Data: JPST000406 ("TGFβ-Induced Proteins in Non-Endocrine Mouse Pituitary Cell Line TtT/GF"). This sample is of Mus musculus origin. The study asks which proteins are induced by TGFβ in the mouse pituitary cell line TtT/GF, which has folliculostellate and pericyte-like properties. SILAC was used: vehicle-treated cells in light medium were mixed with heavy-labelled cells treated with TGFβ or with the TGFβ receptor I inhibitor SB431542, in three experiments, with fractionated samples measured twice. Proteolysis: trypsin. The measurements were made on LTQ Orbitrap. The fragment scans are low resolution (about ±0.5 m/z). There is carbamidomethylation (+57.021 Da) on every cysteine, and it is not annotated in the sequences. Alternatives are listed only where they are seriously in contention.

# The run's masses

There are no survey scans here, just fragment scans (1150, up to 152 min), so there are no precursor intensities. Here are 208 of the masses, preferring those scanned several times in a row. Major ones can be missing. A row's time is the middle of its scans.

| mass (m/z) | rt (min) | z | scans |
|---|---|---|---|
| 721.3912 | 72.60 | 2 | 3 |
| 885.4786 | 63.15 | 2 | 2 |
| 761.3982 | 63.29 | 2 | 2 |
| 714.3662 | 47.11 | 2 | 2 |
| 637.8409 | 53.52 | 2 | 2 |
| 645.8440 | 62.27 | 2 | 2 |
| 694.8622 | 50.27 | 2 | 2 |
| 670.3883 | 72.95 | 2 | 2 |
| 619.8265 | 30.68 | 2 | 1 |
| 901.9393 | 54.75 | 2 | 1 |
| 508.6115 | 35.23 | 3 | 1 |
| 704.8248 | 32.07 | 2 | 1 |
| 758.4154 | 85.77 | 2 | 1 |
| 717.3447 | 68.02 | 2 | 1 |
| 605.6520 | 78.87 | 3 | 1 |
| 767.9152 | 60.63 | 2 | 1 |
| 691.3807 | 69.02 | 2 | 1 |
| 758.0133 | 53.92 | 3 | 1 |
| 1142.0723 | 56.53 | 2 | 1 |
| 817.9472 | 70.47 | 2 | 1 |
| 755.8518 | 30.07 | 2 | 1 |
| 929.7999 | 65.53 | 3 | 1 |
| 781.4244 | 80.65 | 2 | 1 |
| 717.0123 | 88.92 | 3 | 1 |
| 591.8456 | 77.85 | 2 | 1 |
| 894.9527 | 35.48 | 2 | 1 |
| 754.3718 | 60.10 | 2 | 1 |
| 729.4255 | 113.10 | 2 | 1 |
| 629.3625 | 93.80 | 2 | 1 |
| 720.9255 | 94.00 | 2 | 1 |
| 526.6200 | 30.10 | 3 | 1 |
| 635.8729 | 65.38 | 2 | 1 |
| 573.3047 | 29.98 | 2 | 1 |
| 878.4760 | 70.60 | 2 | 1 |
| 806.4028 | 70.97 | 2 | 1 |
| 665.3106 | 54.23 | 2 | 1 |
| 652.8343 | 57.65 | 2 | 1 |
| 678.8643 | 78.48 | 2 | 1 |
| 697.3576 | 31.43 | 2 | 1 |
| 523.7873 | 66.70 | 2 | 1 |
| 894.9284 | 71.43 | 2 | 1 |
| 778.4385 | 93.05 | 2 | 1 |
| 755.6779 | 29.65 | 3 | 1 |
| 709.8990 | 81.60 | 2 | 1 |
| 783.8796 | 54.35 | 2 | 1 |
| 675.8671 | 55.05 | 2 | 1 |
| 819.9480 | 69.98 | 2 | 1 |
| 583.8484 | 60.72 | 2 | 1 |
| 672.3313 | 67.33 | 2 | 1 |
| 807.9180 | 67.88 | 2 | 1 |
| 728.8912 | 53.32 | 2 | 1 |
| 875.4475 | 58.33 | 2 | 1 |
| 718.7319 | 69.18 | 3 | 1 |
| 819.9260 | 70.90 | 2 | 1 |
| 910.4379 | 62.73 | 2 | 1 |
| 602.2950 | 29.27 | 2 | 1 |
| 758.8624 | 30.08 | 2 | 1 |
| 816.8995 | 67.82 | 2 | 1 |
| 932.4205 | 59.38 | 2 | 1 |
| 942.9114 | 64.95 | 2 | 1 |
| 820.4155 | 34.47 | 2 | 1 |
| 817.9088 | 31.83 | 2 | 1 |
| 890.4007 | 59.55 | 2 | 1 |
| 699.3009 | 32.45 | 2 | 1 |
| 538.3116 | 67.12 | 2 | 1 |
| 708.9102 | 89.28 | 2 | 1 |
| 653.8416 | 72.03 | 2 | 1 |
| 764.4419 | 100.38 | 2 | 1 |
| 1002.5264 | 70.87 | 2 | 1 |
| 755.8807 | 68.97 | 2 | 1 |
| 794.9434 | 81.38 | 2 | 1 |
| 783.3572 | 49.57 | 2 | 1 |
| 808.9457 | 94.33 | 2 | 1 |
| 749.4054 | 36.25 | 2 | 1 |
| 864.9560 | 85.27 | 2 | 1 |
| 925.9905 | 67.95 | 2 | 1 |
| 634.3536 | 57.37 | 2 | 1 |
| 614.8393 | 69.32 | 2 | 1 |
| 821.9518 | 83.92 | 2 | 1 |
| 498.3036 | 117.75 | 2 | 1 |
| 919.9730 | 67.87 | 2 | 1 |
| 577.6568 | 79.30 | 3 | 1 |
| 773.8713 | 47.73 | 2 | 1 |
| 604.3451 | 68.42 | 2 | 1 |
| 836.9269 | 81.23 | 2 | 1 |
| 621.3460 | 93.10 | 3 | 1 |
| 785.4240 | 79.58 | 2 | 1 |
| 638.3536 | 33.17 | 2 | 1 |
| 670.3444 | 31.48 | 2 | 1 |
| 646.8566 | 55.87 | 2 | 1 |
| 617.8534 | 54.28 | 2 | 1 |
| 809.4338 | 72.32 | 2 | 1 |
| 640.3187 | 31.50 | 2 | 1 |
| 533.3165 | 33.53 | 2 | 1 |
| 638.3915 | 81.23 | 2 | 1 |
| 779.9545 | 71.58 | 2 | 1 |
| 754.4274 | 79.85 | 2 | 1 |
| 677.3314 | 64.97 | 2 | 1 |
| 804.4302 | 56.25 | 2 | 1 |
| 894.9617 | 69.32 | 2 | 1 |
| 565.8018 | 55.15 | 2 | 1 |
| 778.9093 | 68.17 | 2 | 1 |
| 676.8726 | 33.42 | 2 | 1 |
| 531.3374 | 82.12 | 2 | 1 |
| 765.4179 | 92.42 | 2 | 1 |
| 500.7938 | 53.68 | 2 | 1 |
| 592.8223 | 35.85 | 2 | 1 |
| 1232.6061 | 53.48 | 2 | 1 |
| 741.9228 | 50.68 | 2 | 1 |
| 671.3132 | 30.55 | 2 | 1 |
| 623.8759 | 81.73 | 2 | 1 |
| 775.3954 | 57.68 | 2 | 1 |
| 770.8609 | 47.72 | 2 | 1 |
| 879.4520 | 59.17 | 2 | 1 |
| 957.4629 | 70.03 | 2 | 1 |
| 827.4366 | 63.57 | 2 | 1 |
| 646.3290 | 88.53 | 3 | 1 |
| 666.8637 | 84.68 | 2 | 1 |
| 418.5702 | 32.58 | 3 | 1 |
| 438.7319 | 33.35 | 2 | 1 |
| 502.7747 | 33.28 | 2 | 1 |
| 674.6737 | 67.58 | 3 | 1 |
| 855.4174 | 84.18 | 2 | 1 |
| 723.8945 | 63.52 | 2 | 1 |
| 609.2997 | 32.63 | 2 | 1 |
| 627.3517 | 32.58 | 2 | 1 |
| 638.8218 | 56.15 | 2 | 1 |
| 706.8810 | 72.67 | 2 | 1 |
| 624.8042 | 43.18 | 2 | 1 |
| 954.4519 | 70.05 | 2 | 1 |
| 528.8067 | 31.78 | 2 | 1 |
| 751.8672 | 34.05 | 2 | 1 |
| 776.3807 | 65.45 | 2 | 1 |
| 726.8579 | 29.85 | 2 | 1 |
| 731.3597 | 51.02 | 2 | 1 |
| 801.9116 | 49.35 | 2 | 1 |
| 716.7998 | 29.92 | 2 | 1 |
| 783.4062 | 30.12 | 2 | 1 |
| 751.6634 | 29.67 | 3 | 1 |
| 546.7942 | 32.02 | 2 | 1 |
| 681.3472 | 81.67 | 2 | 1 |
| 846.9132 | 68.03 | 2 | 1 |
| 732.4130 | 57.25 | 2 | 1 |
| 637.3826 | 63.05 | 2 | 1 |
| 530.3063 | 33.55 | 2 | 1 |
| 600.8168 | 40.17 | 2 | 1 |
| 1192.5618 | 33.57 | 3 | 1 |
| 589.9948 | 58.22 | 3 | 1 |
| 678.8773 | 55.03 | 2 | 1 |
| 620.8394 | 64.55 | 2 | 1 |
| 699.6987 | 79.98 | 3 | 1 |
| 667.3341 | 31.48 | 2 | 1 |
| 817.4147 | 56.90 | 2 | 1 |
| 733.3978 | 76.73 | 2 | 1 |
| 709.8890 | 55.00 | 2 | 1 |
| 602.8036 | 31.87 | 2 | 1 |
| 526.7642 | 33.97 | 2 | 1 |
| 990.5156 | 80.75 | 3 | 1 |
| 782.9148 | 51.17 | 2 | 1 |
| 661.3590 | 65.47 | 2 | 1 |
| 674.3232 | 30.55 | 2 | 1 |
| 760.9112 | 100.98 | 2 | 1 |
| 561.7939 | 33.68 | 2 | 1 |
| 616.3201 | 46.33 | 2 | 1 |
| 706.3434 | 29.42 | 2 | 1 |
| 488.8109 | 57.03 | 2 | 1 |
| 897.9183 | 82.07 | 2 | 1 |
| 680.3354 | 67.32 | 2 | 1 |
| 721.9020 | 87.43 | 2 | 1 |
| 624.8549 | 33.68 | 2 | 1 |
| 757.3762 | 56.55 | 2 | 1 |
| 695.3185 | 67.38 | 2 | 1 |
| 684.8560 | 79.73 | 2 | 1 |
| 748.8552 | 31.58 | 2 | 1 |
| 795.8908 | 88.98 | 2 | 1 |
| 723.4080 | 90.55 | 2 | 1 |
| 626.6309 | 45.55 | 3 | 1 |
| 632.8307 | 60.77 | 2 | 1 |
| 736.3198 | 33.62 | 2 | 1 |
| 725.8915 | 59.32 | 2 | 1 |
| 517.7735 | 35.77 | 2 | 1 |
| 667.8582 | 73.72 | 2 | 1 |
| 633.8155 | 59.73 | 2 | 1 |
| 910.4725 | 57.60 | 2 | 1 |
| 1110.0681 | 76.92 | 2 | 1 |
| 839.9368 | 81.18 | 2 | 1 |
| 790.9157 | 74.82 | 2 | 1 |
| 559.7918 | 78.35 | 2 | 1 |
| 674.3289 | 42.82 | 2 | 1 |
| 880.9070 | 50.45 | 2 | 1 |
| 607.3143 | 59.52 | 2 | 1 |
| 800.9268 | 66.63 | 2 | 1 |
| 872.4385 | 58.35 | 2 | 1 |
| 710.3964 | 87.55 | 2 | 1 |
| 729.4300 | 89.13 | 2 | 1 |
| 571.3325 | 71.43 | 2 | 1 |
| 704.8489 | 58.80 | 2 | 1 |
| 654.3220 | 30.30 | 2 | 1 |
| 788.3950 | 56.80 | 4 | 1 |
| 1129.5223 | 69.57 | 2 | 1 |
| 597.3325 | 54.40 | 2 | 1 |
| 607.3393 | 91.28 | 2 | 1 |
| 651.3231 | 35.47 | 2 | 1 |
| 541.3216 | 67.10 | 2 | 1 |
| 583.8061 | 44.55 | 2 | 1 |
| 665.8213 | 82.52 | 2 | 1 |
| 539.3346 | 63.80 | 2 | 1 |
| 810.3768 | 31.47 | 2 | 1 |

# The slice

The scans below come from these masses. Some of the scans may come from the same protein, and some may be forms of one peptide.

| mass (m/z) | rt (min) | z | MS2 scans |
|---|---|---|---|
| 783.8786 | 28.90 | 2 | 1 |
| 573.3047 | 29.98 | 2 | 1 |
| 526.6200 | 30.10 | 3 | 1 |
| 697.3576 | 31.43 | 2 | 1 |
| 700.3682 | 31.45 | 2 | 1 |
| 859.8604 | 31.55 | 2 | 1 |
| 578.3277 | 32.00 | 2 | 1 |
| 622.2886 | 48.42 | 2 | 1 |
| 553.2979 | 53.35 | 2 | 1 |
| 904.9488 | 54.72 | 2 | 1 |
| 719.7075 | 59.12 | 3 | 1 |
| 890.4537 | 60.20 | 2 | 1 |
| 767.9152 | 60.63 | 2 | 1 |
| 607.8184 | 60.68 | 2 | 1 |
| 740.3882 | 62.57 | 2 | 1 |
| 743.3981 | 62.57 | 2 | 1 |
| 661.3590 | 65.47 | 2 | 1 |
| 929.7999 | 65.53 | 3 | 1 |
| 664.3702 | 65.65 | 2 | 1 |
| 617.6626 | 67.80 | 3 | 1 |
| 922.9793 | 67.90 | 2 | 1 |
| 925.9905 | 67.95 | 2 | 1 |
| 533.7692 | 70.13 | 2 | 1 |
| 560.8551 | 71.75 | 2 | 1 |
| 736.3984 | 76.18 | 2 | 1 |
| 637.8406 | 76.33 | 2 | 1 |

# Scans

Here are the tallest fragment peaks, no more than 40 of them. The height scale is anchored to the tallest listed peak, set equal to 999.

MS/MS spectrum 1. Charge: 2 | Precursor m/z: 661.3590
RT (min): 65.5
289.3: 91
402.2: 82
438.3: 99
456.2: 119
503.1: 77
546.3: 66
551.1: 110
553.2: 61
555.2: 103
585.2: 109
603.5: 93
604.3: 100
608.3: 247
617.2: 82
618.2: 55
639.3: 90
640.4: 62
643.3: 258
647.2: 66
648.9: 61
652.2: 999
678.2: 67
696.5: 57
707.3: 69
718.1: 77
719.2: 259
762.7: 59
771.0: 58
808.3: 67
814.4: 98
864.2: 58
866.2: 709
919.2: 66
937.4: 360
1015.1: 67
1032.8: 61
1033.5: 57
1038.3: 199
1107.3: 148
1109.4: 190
Assigned peaks: 289.3 = y3; 402.2 = y4; 438.3 = b5-H2O; 456.2 = b5; 503.1 = y5; 555.2 = y11++; 585.2 = b6-H2O; 604.3 = y6; 652.2 = precursor-H2O++; 718.1 = b7; 719.2 = y7; 866.2 = y8; 919.2 = y9-H2O; 937.4 = y9; 1033.5 = b10; 1038.3 = y10; 1109.4 = y11
Shortlist:
  VLATAFDTTLGGR 0.99
Protein: Heat shock 70 kDa protein 4 (Hspa4, Q61316)

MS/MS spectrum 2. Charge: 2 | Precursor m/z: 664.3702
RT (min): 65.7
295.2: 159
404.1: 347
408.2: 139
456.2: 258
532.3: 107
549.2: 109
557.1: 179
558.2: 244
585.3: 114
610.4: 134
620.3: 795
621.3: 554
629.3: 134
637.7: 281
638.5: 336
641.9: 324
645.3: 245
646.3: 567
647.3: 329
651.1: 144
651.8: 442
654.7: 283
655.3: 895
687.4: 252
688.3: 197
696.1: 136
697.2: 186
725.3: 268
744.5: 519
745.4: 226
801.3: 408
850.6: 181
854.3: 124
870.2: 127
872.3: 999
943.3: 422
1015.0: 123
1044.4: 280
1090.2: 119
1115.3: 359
Against scan 1, this peptide measures about 6.02 Da heavier. Shared peaks include that scan's b5. Moved by the same mass: scan 1's y3 to 295.2, y4 to 408.2, y6 to 610.4, y7 to 725.3, y8 to 872.3.
Assigned peaks: 295.2 = y3; 408.2 = y4; 456.2 = b5; 549.2 = y11-H2O++; 558.2 = y11++; 610.4 = y6; 655.3 = precursor-H2O++; 725.3 = y7; 801.3 = b8-H2O; 854.3 = y8-H2O; 872.3 = y8; 943.3 = y9; 1044.4 = y10; 1115.3 = y11
Shortlist:
  VLATAFDTTLGGR[Label:13C(6)] 0.99
Protein: Heat shock 70 kDa protein 4 (Hspa4, Q61316)

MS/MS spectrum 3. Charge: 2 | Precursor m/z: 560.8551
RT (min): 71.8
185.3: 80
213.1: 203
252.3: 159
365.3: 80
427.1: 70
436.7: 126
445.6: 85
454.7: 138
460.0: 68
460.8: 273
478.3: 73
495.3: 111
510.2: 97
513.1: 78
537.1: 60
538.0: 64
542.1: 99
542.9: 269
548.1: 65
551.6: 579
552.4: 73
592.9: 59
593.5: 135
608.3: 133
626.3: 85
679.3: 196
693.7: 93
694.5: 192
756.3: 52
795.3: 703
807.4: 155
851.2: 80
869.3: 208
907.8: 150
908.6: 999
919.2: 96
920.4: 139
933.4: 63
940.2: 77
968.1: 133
Assigned peaks: 185.3 = a2; 213.1 = b2; 252.3 = y2; 365.3 = y3; 427.1 = b4; 454.7 = y8++; 478.3 = y4; 510.2 = b5-H2O; 551.6 = precursor-H2O++; 593.5 = y5; 694.5 = y6; 756.3 = b7; 795.3 = y7; 908.6 = y8
Shortlist:
  VLITTDLLAR[Label:13C(6)] 0.99
Protein: Eukaryotic initiation factor 4A-I (Eif4a1, P60843) (or a close relative)

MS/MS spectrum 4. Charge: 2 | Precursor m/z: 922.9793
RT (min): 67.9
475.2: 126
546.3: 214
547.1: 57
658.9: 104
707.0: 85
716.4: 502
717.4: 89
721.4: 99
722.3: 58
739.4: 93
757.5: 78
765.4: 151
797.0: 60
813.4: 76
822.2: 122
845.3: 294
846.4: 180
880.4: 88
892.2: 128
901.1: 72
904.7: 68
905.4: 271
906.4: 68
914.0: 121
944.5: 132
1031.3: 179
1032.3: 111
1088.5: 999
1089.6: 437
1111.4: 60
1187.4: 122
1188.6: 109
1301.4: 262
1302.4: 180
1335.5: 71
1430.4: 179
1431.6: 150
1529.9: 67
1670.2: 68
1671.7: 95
Assigned peaks: 475.2 = y3; 546.3 = y4; 547.1 = y4 isotope; 716.4 = y6; 717.4 = y6 isotope; 739.4 = b7-H2O; 757.5 = b7; 765.4 = y14++; 797.0 = b8-NH3; 822.2 = y15++; 845.3 = y7; 846.4 = y7 isotope; 901.1 = b9; 914.0 = precursor-H2O++; 944.5 = y8; 1031.3 = y9; 1032.3 = y9 isotope; 1088.5 = y10; 1089.6 = y10 isotope; 1111.4 = b11-H2O; 1187.4 = y11; 1188.6 = y11 isotope; 1301.4 = y12; 1302.4 = y12 isotope; 1430.4 = y13; 1431.6 = y13 isotope
Shortlist:
  TTIVENVGSVEGLAYHR 0.99
Protein: Prolow-density lipoprotein receptor-related protein 1 (Lrp1, Q91ZX7)

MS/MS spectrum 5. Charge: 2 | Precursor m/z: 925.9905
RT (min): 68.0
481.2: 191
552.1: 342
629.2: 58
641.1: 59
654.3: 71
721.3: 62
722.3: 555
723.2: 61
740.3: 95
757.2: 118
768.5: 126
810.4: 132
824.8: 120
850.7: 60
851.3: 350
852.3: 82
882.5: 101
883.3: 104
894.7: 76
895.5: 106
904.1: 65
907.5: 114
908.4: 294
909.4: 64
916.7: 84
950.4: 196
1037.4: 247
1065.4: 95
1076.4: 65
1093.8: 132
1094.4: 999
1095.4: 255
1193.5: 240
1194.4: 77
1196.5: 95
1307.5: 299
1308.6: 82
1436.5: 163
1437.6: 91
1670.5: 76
Relative to scan 4, the neutral mass is about 6.02 Da heavier. Shared peaks include that scan's b7. Shifted by that mass: scan 4's y3 to 481.2, y4 to 552.1, y6 to 722.3, y7 to 851.3, y8 to 950.4.
Assigned peaks: 481.2 = y3; 552.1 = y4; 641.1 = b6-NH3; 654.3 = y12++; 722.3 = y6; 723.2 = y6 isotope; 740.3 = b7-NH3; 757.2 = b7; 768.5 = y14++; 824.8 = y15++; 851.3 = y7; 852.3 = y7 isotope; 883.3 = b9-H2O; 916.7 = precursor-H2O++; 950.4 = y8; 1037.4 = y9; 1076.4 = y10-H2O; 1094.4 = y10; 1095.4 = y10 isotope; 1193.5 = y11; 1194.4 = y11 isotope; 1307.5 = y12; 1308.6 = y12 isotope; 1436.5 = y13; 1437.6 = y13 isotope; 1670.5 = b16
Shortlist:
  TTIVENVGSVEGLAYHR[Label:13C(6)] 0.99
Protein: Prolow-density lipoprotein receptor-related protein 1 (Lrp1, Q91ZX7)

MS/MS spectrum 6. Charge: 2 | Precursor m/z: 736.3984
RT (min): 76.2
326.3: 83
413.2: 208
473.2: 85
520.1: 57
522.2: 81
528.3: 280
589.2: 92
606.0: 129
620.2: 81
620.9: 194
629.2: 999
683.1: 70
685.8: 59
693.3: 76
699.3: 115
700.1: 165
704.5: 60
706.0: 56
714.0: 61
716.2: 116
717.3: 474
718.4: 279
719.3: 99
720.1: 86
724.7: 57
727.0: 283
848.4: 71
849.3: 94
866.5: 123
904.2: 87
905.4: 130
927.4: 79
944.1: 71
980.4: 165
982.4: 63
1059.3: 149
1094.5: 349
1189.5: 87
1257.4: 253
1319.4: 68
Assigned peaks: 413.2 = y3; 528.3 = y4; 589.2 = b5-NH3; 606.0 = b5; 620.2 = y10-H2O++; 629.2 = y10++; 685.8 = y11++; 716.2 = b6-H2O; 717.3 = b6-NH3; 718.4 = b6-NH3 isotope; 848.4 = y7-H2O; 849.3 = y7-NH3; 866.5 = y7; 927.4 = b8-NH3; 944.1 = b8; 980.4 = y8; 1059.3 = b9; 1094.5 = y9; 1189.5 = b10-NH3; 1257.4 = y10; 1319.4 = b11
Shortlist:
  TLYNNQPIDFLK[Label:13C(6)] 0.99
Protein: Bleomycin hydrolase (Blmh, Q8R016)

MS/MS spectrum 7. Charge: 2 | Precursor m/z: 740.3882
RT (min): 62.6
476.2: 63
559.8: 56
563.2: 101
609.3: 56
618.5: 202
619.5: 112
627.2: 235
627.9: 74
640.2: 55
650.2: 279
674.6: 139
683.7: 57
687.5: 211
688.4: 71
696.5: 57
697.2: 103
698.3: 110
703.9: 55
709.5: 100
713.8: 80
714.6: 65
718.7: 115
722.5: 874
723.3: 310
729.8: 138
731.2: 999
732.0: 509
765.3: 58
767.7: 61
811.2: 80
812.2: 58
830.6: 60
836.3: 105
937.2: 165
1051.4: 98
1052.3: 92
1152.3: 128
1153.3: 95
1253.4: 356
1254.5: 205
Assigned peaks: 476.2 = y4; 563.2 = y5; 627.2 = b6-NH3 or y11++; 650.2 = y6; 683.7 = y12++; 731.2 = precursor-H2O++; 830.6 = b7; 836.3 = y7; 937.2 = y8; 1051.4 = y9; 1152.3 = y10; 1153.3 = y10 isotope; 1253.4 = y11; 1254.5 = y11 isotope
Shortlist:
  ILTTNTWSSELSK 0.99
Protein: UDP-glucose 6-dehydrogenase (Ugdh, O70475)

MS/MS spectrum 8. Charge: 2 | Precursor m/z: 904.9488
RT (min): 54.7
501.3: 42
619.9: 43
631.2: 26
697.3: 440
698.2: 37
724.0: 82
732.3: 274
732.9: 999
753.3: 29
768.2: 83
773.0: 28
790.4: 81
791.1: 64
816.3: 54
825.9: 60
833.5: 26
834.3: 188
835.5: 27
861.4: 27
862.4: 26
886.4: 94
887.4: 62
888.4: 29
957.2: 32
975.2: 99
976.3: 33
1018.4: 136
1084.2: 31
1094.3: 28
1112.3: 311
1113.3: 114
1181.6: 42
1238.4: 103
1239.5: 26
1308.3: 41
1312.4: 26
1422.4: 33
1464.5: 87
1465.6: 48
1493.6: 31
Assigned peaks: 619.9 = y11++; 697.3 = y6; 698.2 = y6 isotope; 724.0 = y13-H2O++; 732.9 = y13++; 773.0 = b8-H2O; 790.4 = y14++; 791.1 = b8; 816.3 = y7-H2O; 825.9 = y15++; 834.3 = y7; 835.5 = y7 isotope; 861.4 = y16++; 886.4 = b9-H2O; 887.4 = b9-H2O isotope; 957.2 = b10-H2O; 975.2 = b10; 976.3 = b10 isotope; 1018.4 = y9; 1094.3 = b11-H2O; 1112.3 = b11; 1113.3 = b11 isotope; 1181.6 = y10; 1238.4 = y11; 1239.5 = y11 isotope; 1308.3 = b13; 1422.4 = b14; 1464.5 = y13; 1493.6 = b15
Shortlist:
  SAADPEGYLAHPVNAYK[Label:13C(6)] 0.99
Protein: Prolyl 4-hydroxylase subunit alpha-2 (P4ha2, Q60716)

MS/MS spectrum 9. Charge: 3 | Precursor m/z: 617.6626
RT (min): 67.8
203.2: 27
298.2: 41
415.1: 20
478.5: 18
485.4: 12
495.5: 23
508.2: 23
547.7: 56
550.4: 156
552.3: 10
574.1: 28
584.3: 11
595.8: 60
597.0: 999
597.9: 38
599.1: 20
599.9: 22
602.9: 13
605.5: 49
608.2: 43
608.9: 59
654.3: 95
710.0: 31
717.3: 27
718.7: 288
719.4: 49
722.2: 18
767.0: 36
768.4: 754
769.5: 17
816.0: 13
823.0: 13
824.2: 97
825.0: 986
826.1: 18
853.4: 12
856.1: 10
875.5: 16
The same neutral mass as scan 5, at another charge and at about the same time. The peaks in common include scan 5's y12++, y14++ and y15++.
Assigned peaks: 203.2 = b2; 298.2 = b3-H2O; 547.7 = y10++; 550.4 = y15+++; 597.0 = y11++; 654.3 = y12++; 710.0 = y13-H2O++; 718.7 = y13++; 768.4 = y14++; 825.0 = y15++
Shortlist:
  TTIVENVGSVEGLAYHR[Label:13C(6)] 0.99
Protein: Prolow-density lipoprotein receptor-related protein 1 (Lrp1, Q91ZX7)

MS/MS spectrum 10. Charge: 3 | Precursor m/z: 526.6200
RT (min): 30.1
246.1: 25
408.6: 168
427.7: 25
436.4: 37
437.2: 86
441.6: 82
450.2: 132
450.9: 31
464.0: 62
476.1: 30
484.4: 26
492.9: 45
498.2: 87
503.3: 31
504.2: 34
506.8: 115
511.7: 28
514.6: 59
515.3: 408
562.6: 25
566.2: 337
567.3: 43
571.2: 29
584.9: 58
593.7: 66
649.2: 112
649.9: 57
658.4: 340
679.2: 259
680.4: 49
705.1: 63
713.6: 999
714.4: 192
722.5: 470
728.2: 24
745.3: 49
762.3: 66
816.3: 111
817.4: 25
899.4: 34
Assigned peaks: 246.1 = b2-NH3; 408.6 = y6++; 437.2 = y3; 441.6 = b7-H2O++ or b7-NH3++; 450.2 = b7++; 498.2 = b8-NH3++ or b8-H2O++; 503.3 = b4-H2O; 504.2 = b4-NH3; 506.8 = b8++; 566.2 = y4; 567.3 = y4 isotope; 571.2 = b9++; 593.7 = y9++; 649.2 = y10-H2O++; 658.4 = y10++; 679.2 = y5; 680.4 = y5 isotope; 722.5 = y11++; 762.3 = b6; 816.3 = y6; 817.4 = y6 isotope; 899.4 = b7
Shortlist:
  K[Label:13C(6)]QEELQHLEQQR[Label:13C(6)] 0.99
Protein: Plectin (Plec, Q9QXS1)

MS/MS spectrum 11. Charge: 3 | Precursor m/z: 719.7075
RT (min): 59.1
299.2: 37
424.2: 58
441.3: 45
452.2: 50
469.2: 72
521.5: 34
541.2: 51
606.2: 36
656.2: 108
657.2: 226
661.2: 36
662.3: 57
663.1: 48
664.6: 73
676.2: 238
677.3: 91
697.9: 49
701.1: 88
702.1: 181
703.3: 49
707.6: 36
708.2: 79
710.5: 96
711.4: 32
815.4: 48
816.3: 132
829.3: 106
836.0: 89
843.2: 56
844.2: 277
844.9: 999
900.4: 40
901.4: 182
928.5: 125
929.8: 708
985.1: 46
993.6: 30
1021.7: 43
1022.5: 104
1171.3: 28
Assigned peaks: 299.2 = b3; 441.3 = a5; 452.2 = b5-NH3; 469.2 = b5; 541.2 = y5; 656.2 = b13-H2O++ or b13-NH3++; 657.2 = y18-H2O+++; 676.2 = y19-H2O+++; 701.1 = y6; 816.3 = y14++; 829.3 = y7; 836.0 = y15-H2O++; 844.9 = y15++; 901.4 = y16++; 928.5 = y8; 929.8 = y17++; 1022.5 = y19++; 1171.3 = y10
Shortlist:
  LGQGIGPIHLNEVQCTGTEK[Label:13C(6)] 0.99
Protein: Lysyl oxidase homolog 2 (Loxl2, P58022)

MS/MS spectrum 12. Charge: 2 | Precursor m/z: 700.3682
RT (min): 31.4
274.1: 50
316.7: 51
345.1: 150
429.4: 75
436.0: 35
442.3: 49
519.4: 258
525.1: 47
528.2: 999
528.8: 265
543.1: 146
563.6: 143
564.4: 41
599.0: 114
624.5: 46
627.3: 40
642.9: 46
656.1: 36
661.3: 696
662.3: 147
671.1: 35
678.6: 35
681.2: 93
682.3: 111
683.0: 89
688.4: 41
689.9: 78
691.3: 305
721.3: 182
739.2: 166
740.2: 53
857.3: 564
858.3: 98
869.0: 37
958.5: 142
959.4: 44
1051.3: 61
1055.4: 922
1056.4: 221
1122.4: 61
Assigned peaks: 274.1 = b3; 345.1 = b4; 429.4 = y8++; 436.0 = y4; 519.4 = y10-H2O++; 525.1 = b6-H2O; 528.2 = y10++; 543.1 = b6; 563.6 = y11++; 661.3 = y6; 662.3 = y6 isotope; 691.3 = precursor-H2O++; 721.3 = b8-H2O; 739.2 = b8; 740.2 = b8 isotope; 857.3 = y8; 858.3 = y8 isotope; 958.5 = y9; 959.4 = y9 isotope; 1051.3 = b11; 1055.4 = y10; 1056.4 = y10 isotope; 1122.4 = b12
Shortlist:
  SDAAPTPVPQSAPR[Label:13C(6)] 0.99
Protein: Eukaryotic translation initiation factor 2A (Eif2a, Q8BJW6)

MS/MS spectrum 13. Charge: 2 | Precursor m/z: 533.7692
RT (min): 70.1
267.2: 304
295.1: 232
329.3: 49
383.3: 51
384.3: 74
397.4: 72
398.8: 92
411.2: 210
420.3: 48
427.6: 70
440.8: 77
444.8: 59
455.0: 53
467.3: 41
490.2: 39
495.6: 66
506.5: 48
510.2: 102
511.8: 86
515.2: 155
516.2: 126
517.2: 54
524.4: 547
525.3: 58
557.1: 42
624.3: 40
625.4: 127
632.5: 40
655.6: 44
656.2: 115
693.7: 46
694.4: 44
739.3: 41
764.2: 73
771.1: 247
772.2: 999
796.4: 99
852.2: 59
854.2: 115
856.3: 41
Assigned peaks: 267.2 = y2; 295.1 = b2; 411.2 = y4; 510.2 = y5; 524.4 = precursor-H2O++; 557.1 = b4; 625.4 = y6; 656.2 = b5; 772.2 = y7
Shortlist:
  FFFDVGSNK[Label:13C(6)] 0.99
Protein: Transcriptional activator protein Pur-alpha (Pura, P42669)

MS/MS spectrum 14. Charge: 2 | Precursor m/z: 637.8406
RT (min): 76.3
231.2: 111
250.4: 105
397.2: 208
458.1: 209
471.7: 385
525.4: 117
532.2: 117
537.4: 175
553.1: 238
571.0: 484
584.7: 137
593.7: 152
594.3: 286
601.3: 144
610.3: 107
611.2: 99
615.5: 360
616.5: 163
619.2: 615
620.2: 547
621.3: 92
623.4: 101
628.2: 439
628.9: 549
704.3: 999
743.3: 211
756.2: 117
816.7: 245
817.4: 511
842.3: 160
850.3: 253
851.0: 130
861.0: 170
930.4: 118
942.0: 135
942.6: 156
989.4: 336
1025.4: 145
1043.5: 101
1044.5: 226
Assigned peaks: 397.2 = y3; 458.1 = b4; 553.1 = b5-H2O; 610.3 = b6-H2O; 628.2 = b6; 628.9 = precursor-H2O++; 704.3 = y6; 817.4 = y7; 850.3 = a8; 930.4 = y8; 1025.4 = b9; 1044.5 = y9
Shortlist:
  TENLLGSYFPK[Label:13C(6)] 0.99
Protein: Proteasome activator complex subunit 1 (Psme1, P97371)

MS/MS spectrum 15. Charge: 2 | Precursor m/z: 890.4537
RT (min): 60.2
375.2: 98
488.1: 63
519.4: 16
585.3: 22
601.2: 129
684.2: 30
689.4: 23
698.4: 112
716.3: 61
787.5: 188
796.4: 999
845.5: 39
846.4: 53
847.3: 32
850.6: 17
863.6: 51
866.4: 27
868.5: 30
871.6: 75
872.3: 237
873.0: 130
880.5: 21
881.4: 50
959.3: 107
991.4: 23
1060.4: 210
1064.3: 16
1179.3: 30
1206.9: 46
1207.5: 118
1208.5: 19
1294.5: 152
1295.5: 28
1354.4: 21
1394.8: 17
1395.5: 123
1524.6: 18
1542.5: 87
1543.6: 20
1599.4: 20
Assigned peaks: 375.2 = y3; 488.1 = y4; 601.2 = y5; 689.4 = y12-H2O++; 698.4 = y12++; 716.3 = y6; 787.5 = y14-H2O++; 796.4 = y14++; 845.5 = y7; 881.4 = precursor-H2O++; 959.3 = y8; 1060.4 = y9; 1064.3 = b10; 1179.3 = b11; 1207.5 = y10; 1208.5 = y10 isotope; 1294.5 = y11; 1295.5 = y11 isotope; 1395.5 = y12; 1524.6 = b14-H2O; 1542.5 = b14; 1543.6 = b14 isotope
Shortlist:
  STPVTSFTNEDLLHGR[Label:13C(6)] 0.99
Protein: Chondroitin sulfate proteoglycan 4 (Cspg4, Q8VHY0)

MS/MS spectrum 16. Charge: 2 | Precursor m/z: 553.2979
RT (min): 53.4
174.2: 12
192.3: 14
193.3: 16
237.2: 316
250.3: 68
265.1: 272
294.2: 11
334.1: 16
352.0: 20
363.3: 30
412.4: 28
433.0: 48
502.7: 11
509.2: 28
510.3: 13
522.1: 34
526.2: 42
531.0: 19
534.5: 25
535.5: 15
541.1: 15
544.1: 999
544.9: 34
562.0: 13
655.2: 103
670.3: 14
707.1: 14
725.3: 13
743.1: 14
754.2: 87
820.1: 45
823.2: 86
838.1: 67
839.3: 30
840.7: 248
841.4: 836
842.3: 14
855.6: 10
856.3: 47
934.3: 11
Assigned peaks: 237.2 = a2; 250.3 = y2; 265.1 = b2; 363.3 = y3; 412.4 = y7-H2O++; 433.0 = b4-H2O; 509.2 = y4-NH3; 510.3 = y4-NH3 isotope; 526.2 = y4; 544.1 = precursor-H2O++; 655.2 = y5; 754.2 = y6; 823.2 = y7-H2O; 838.1 = b7-H2O; 841.4 = y7; 842.3 = y7 isotope; 856.3 = b7
Shortlist:
  TYSVEYLPK[Label:13C(6)] 0.99
Protein: Filamin-B (Flnb, Q80X90)

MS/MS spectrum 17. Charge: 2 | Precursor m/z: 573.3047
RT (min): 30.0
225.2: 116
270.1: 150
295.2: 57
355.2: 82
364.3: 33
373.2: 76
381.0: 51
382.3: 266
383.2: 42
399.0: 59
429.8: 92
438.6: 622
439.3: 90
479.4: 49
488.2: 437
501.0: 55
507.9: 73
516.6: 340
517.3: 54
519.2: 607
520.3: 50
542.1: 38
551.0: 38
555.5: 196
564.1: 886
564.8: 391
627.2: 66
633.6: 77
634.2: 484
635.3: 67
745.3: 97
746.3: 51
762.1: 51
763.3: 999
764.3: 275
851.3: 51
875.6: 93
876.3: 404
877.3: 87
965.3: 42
Assigned peaks: 270.1 = b3; 295.2 = y2; 355.2 = a4; 382.3 = y3 or y6++; 383.2 = b4; 429.8 = y7-H2O++; 438.6 = y7++; 488.2 = y8++; 516.6 = y9++; 519.2 = y4; 520.3 = y4 isotope; 564.1 = precursor-H2O++; 627.2 = b6; 634.2 = y5; 635.3 = y5 isotope; 745.3 = y6-H2O; 763.3 = y6; 851.3 = b8; 876.3 = y7; 877.3 = y7 isotope; 965.3 = b9
Shortlist:
  LGVIEDHSNR[Label:13C(6)] 0.99
Protein: Endoplasmin (Hsp90b1, P08113)

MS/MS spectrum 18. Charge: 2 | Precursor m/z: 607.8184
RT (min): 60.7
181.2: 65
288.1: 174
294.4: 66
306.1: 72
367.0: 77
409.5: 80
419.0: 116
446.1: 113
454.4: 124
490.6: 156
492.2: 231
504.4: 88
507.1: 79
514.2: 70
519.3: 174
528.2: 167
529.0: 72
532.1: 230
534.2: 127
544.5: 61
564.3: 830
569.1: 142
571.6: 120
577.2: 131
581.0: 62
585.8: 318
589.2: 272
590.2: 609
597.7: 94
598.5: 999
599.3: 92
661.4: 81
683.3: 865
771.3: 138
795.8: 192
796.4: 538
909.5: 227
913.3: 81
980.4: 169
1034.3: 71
Assigned peaks: 181.2 = y1; 288.1 = b3-H2O; 294.4 = y2; 306.1 = b3; 419.0 = b4; 454.4 = y3; 490.6 = y8++; 514.2 = b5-H2O; 532.1 = b5; 534.2 = y9++; 569.1 = y4; 598.5 = precursor-H2O++; 683.3 = y5; 796.4 = y6; 909.5 = y7; 980.4 = y8; 1034.3 = b9
Shortlist:
  FSALLNDCIR[Label:13C(6)] 0.99
Protein: Protein Niban 1 (Niban1, Q3UW53)

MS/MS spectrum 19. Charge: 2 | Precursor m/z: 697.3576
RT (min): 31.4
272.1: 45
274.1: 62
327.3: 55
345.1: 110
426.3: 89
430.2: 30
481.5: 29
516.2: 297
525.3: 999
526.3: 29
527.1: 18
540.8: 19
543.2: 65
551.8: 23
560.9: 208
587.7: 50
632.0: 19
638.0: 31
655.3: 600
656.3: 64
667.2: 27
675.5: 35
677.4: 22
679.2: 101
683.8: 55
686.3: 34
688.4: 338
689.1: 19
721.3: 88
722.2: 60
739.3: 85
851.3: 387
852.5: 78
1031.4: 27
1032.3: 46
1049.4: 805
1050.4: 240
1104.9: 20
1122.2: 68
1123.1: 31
Against scan 12, the neutral mass is about 6.02 Da lighter. Recurring here: scan 12's b3, b4, b6 and b8. Shifted by that mass, divided by the ion's charge: that scan's y4 to 430.2, y6 to 655.3, y8 to 851.3, y8++ to 426.3, y10 to 1049.4.
Assigned peaks: 272.1 = y2; 274.1 = b3; 345.1 = b4; 426.3 = y8++; 430.2 = y4; 516.2 = y10-H2O++; 525.3 = y10++; 543.2 = b6; 551.8 = y11-H2O++; 560.9 = y11++; 655.3 = y6; 656.3 = y6 isotope; 688.4 = precursor-H2O++; 721.3 = b8-H2O; 739.3 = b8; 851.3 = y8; 852.5 = y8 isotope; 1049.4 = y10; 1050.4 = y10 isotope
Shortlist:
  SDAAPTPVPQSAPR 0.90
Protein: Eukaryotic translation initiation factor 2A (Eif2a, Q8BJW6)

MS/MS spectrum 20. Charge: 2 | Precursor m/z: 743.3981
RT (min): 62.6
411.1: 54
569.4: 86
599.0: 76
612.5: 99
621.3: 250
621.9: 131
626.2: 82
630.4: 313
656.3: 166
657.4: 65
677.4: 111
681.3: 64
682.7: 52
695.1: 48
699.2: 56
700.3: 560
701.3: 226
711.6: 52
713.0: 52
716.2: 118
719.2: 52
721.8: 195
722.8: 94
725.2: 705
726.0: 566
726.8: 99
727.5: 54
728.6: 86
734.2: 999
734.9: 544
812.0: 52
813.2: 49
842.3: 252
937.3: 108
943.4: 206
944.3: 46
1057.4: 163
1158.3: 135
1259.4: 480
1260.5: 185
Compared with scan 7, the neutral mass is about 6.02 Da heavier. Moved by the same mass: scan 7's y5 to 569.4, y6 to 656.3, y7 to 842.3, y8 to 943.4, y9 to 1057.4.
Assigned peaks: 411.1 = b4-H2O; 569.4 = y5; 621.3 = y11-H2O++; 626.2 = b6-H2O; 630.4 = y11++; 656.3 = y6; 657.4 = y6 isotope; 734.2 = precursor-H2O++; 842.3 = y7; 943.4 = y8; 944.3 = y8 isotope; 1057.4 = y9; 1158.3 = y10; 1259.4 = y11; 1260.5 = y11 isotope
Shortlist:
  ILTTNTWSSELSK[Label:13C(6)] 0.99
Protein: UDP-glucose 6-dehydrogenase (Ugdh, O70475)

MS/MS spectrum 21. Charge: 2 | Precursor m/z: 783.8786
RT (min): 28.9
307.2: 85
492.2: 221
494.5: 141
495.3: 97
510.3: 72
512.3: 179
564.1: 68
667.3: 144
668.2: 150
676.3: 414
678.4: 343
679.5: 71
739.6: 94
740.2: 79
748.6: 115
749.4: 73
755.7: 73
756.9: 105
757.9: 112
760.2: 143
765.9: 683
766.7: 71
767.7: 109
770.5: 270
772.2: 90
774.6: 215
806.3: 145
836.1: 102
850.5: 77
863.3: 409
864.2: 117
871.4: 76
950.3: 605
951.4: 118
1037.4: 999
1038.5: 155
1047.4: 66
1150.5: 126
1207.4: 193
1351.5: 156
Assigned peaks: 307.2 = y3; 492.2 = y5; 510.3 = y12-H2O++; 512.3 = b6-H2O; 667.3 = y16-H2O++; 676.3 = y16++; 678.4 = y7; 679.5 = y7 isotope; 740.2 = y17++; 774.6 = precursor-H2O++; 806.3 = y9; 863.3 = y10; 864.2 = y10 isotope; 871.4 = b11-H2O; 950.3 = y11; 951.4 = y11 isotope; 1037.4 = y12; 1038.5 = y12 isotope; 1047.4 = a13; 1150.5 = y13; 1207.4 = y14; 1351.5 = y16
Shortlist:
  SQGSGLSSGGAGEGQGPK[Label:13C(6)] 0.99
Protein: Bifunctional glutamate/proline--tRNA ligase (Eprs1, Q8CGC7)

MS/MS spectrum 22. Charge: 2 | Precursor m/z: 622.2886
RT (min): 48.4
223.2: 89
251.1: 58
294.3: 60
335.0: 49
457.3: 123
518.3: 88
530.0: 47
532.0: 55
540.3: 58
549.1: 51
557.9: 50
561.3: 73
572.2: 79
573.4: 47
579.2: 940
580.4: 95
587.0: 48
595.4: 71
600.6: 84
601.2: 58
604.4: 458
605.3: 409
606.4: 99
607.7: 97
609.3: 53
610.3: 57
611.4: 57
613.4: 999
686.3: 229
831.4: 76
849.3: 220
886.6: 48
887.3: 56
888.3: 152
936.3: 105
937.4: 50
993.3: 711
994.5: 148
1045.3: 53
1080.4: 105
Assigned peaks: 251.1 = b2; 294.3 = y2; 457.3 = y3; 530.0 = a5; 572.2 = y4; 613.4 = precursor-H2O++; 686.3 = y5; 831.4 = y6-H2O; 849.3 = y6; 936.3 = y7; 937.4 = y7 isotope; 993.3 = y8; 994.5 = y8 isotope; 1045.3 = b9-H2O; 1080.4 = y9
Shortlist:
  YSGSYNDYLR[Label:13C(6)] 0.99
Protein: RNA-binding protein 14 (Rbm14, Q8C2Q3)

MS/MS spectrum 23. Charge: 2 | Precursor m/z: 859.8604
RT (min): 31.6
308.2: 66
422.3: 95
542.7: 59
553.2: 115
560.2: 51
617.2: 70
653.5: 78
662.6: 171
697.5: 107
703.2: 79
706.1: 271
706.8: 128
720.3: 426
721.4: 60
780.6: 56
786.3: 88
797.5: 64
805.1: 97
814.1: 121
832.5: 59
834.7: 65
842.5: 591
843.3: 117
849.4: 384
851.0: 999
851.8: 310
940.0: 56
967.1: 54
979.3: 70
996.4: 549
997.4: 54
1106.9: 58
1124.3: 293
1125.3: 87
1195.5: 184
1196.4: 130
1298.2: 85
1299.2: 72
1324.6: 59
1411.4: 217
Assigned peaks: 308.2 = b2; 560.2 = y4; 662.6 = y10++; 697.5 = y11-H2O++; 703.2 = y5-NH3; 706.1 = b6-NH3 or y11++; 720.3 = y5; 721.4 = y5 isotope; 786.3 = y12++; 849.4 = y6; 851.0 = precursor-H2O++; 979.3 = y7-NH3; 996.4 = y7; 997.4 = y7 isotope; 1124.3 = y8; 1125.3 = y8 isotope; 1195.5 = y9; 1196.4 = y9 isotope; 1324.6 = y10; 1411.4 = y11
Shortlist:
  FCSEAQFECQNHR[Label:13C(6)] 0.99
Protein: Prolow-density lipoprotein receptor-related protein 1 (Lrp1, Q91ZX7)

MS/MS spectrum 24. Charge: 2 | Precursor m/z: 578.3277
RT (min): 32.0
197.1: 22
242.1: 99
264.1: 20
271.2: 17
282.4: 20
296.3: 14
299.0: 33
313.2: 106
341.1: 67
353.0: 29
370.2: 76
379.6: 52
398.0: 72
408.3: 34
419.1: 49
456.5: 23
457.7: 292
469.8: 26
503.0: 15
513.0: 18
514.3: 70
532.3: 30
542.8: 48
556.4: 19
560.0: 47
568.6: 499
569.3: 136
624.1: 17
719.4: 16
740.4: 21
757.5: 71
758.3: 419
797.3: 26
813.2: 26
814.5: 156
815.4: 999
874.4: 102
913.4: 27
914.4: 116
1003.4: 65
Assigned peaks: 242.1 = b3; 264.1 = y2-H2O; 313.2 = a4; 341.1 = b4; 370.2 = a5; 379.6 = y6++; 398.0 = b5; 408.3 = y7++; 419.1 = y3; 457.7 = y8++; 532.3 = y4; 542.8 = y10++; 569.3 = precursor-H2O++; 740.4 = y6-H2O; 758.3 = y6; 797.3 = y7-H2O; 815.4 = y7; 874.4 = b9; 914.4 = y8; 1003.4 = b10
Shortlist:
  AGLVGPELHEK[Label:13C(6)] 0.99
Protein: Plectin (Plec, Q9QXS1)

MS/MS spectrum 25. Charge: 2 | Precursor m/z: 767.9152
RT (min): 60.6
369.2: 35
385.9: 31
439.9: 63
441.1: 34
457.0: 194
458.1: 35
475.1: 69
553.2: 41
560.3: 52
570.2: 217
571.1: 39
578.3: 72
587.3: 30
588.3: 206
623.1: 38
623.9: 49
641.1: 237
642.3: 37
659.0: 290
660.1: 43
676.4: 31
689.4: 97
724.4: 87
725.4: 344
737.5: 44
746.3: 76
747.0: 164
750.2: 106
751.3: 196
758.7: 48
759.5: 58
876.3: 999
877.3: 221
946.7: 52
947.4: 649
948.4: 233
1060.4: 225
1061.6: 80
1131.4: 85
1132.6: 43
Assigned peaks: 385.9 = b5-H2O; 457.0 = b6-H2O; 458.1 = b6-H2O isotope; 475.1 = b6; 560.3 = a7; 570.2 = b7-H2O; 571.1 = b7-H2O isotope; 588.3 = b7; 641.1 = b8-H2O; 659.0 = b8; 660.1 = b8 isotope; 724.4 = y15++; 758.7 = precursor-H2O++; 876.3 = y8; 877.3 = y8 isotope; 947.4 = y9; 948.4 = y9 isotope; 1060.4 = y10; 1061.6 = y10 isotope; 1131.4 = y11; 1132.6 = y11 isotope
Shortlist:
  SMGGAAIAPPTSLVEK[Label:13C(6)] 0.90
Protein: Splicing factor 45 (Rbm17, Q8JZX4)

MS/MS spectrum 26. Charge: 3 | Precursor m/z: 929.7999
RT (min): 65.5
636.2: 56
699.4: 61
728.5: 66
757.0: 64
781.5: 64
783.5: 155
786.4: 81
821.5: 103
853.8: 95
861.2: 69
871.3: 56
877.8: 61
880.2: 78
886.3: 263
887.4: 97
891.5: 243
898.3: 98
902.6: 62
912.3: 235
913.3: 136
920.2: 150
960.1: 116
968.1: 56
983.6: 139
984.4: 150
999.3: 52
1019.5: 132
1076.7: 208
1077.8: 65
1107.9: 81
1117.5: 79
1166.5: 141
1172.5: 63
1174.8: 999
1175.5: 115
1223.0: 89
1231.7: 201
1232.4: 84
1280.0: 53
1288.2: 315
Assigned peaks: 783.5 = y22+++; 786.4 = y14++; 821.5 = b8; 891.5 = y16++; 984.4 = y18++; 999.3 = y9; 1019.5 = y19++; 1076.7 = y20++; 1174.8 = y22++; 1231.7 = y23++; 1288.2 = y24++
Shortlist:
  VILNPVNAGQPLHASNYELSDNAGCK[Label:13C(6)] 0.90
Protein: Inositol 1,4,5-trisphosphate-gated calcium channel ITPR3 (Itpr3, P70227)

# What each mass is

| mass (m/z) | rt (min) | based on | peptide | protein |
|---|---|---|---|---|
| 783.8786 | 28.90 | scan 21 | SQGSGLSSGGAGEGQGPK[Label:13C(6)] | Eprs1 |
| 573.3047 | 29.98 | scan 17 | LGVIEDHSNR[Label:13C(6)] | Hsp90b1 |
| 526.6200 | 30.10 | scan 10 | K[Label:13C(6)]QEELQHLEQQR[Label:13C(6)] | Plec |
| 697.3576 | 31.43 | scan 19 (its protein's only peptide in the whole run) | SDAAPTPVPQSAPR | Eif2a (rests on one peptide) |
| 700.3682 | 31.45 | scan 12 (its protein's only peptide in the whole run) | SDAAPTPVPQSAPR[Label:13C(6)] | Eif2a (rests on one peptide) |
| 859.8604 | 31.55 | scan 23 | FCSEAQFECQNHR[Label:13C(6)] | Lrp1 |
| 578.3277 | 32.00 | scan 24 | AGLVGPELHEK[Label:13C(6)] | Plec |
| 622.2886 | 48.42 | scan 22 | YSGSYNDYLR[Label:13C(6)] | Rbm14 |
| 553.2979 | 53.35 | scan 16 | TYSVEYLPK[Label:13C(6)] | Flnb |
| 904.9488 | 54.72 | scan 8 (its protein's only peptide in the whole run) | SAADPEGYLAHPVNAYK[Label:13C(6)] | P4ha2 (rests on one peptide) |
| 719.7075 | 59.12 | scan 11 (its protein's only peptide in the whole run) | LGQGIGPIHLNEVQCTGTEK[Label:13C(6)] | Loxl2 (rests on one peptide) |
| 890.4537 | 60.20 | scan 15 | STPVTSFTNEDLLHGR[Label:13C(6)] | Cspg4 |
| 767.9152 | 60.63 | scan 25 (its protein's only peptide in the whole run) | SMGGAAIAPPTSLVEK[Label:13C(6)] | Rbm17 (rests on one peptide) |
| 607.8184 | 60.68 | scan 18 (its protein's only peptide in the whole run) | FSALLNDCIR[Label:13C(6)] | Niban1 (rests on one peptide) |
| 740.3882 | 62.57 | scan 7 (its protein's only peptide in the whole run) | ILTTNTWSSELSK | Ugdh (rests on one peptide) |
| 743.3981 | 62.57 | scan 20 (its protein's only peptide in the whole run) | ILTTNTWSSELSK[Label:13C(6)] | Ugdh (rests on one peptide) |
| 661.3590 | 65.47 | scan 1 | VLATAFDTTLGGR | Hspa4 |
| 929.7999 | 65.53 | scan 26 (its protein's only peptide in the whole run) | VILNPVNAGQPLHASNYELSDNAGCK[Label:13C(6)] | Itpr3 (rests on one peptide) |
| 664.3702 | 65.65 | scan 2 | VLATAFDTTLGGR[Label:13C(6)] | Hspa4 |
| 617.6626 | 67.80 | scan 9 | TTIVENVGSVEGLAYHR[Label:13C(6)] | Lrp1 |
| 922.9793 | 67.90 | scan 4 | TTIVENVGSVEGLAYHR | Lrp1 |
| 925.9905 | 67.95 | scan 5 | TTIVENVGSVEGLAYHR[Label:13C(6)] | Lrp1 |
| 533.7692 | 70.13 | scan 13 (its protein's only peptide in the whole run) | FFFDVGSNK[Label:13C(6)] | Pura (rests on one peptide) |
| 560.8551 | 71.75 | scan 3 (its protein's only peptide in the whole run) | VLITTDLLAR[Label:13C(6)] | Eif4a1 (or a close relative) (rests on one peptide) |
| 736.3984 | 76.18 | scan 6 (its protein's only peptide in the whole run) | TLYNNQPIDFLK[Label:13C(6)] | Blmh (rests on one peptide) |
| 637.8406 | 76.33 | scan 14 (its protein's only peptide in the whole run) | TENLLGSYFPK[Label:13C(6)] | Psme1 (rests on one peptide) |

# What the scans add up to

- Scans 4, 5, 9 and 23: 2 peptides of Prolow-density lipoprotein receptor-related protein 1 (Lrp1, Q91ZX7). These scans cover residues 2277-2293 and 2734-2746 of its 4545 residues.
- Scans 10 and 24: 2 peptides of Plectin (Plec, Q9QXS1). These scans cover residues 2714-2725 and 3228-3238 of its 4691 residues.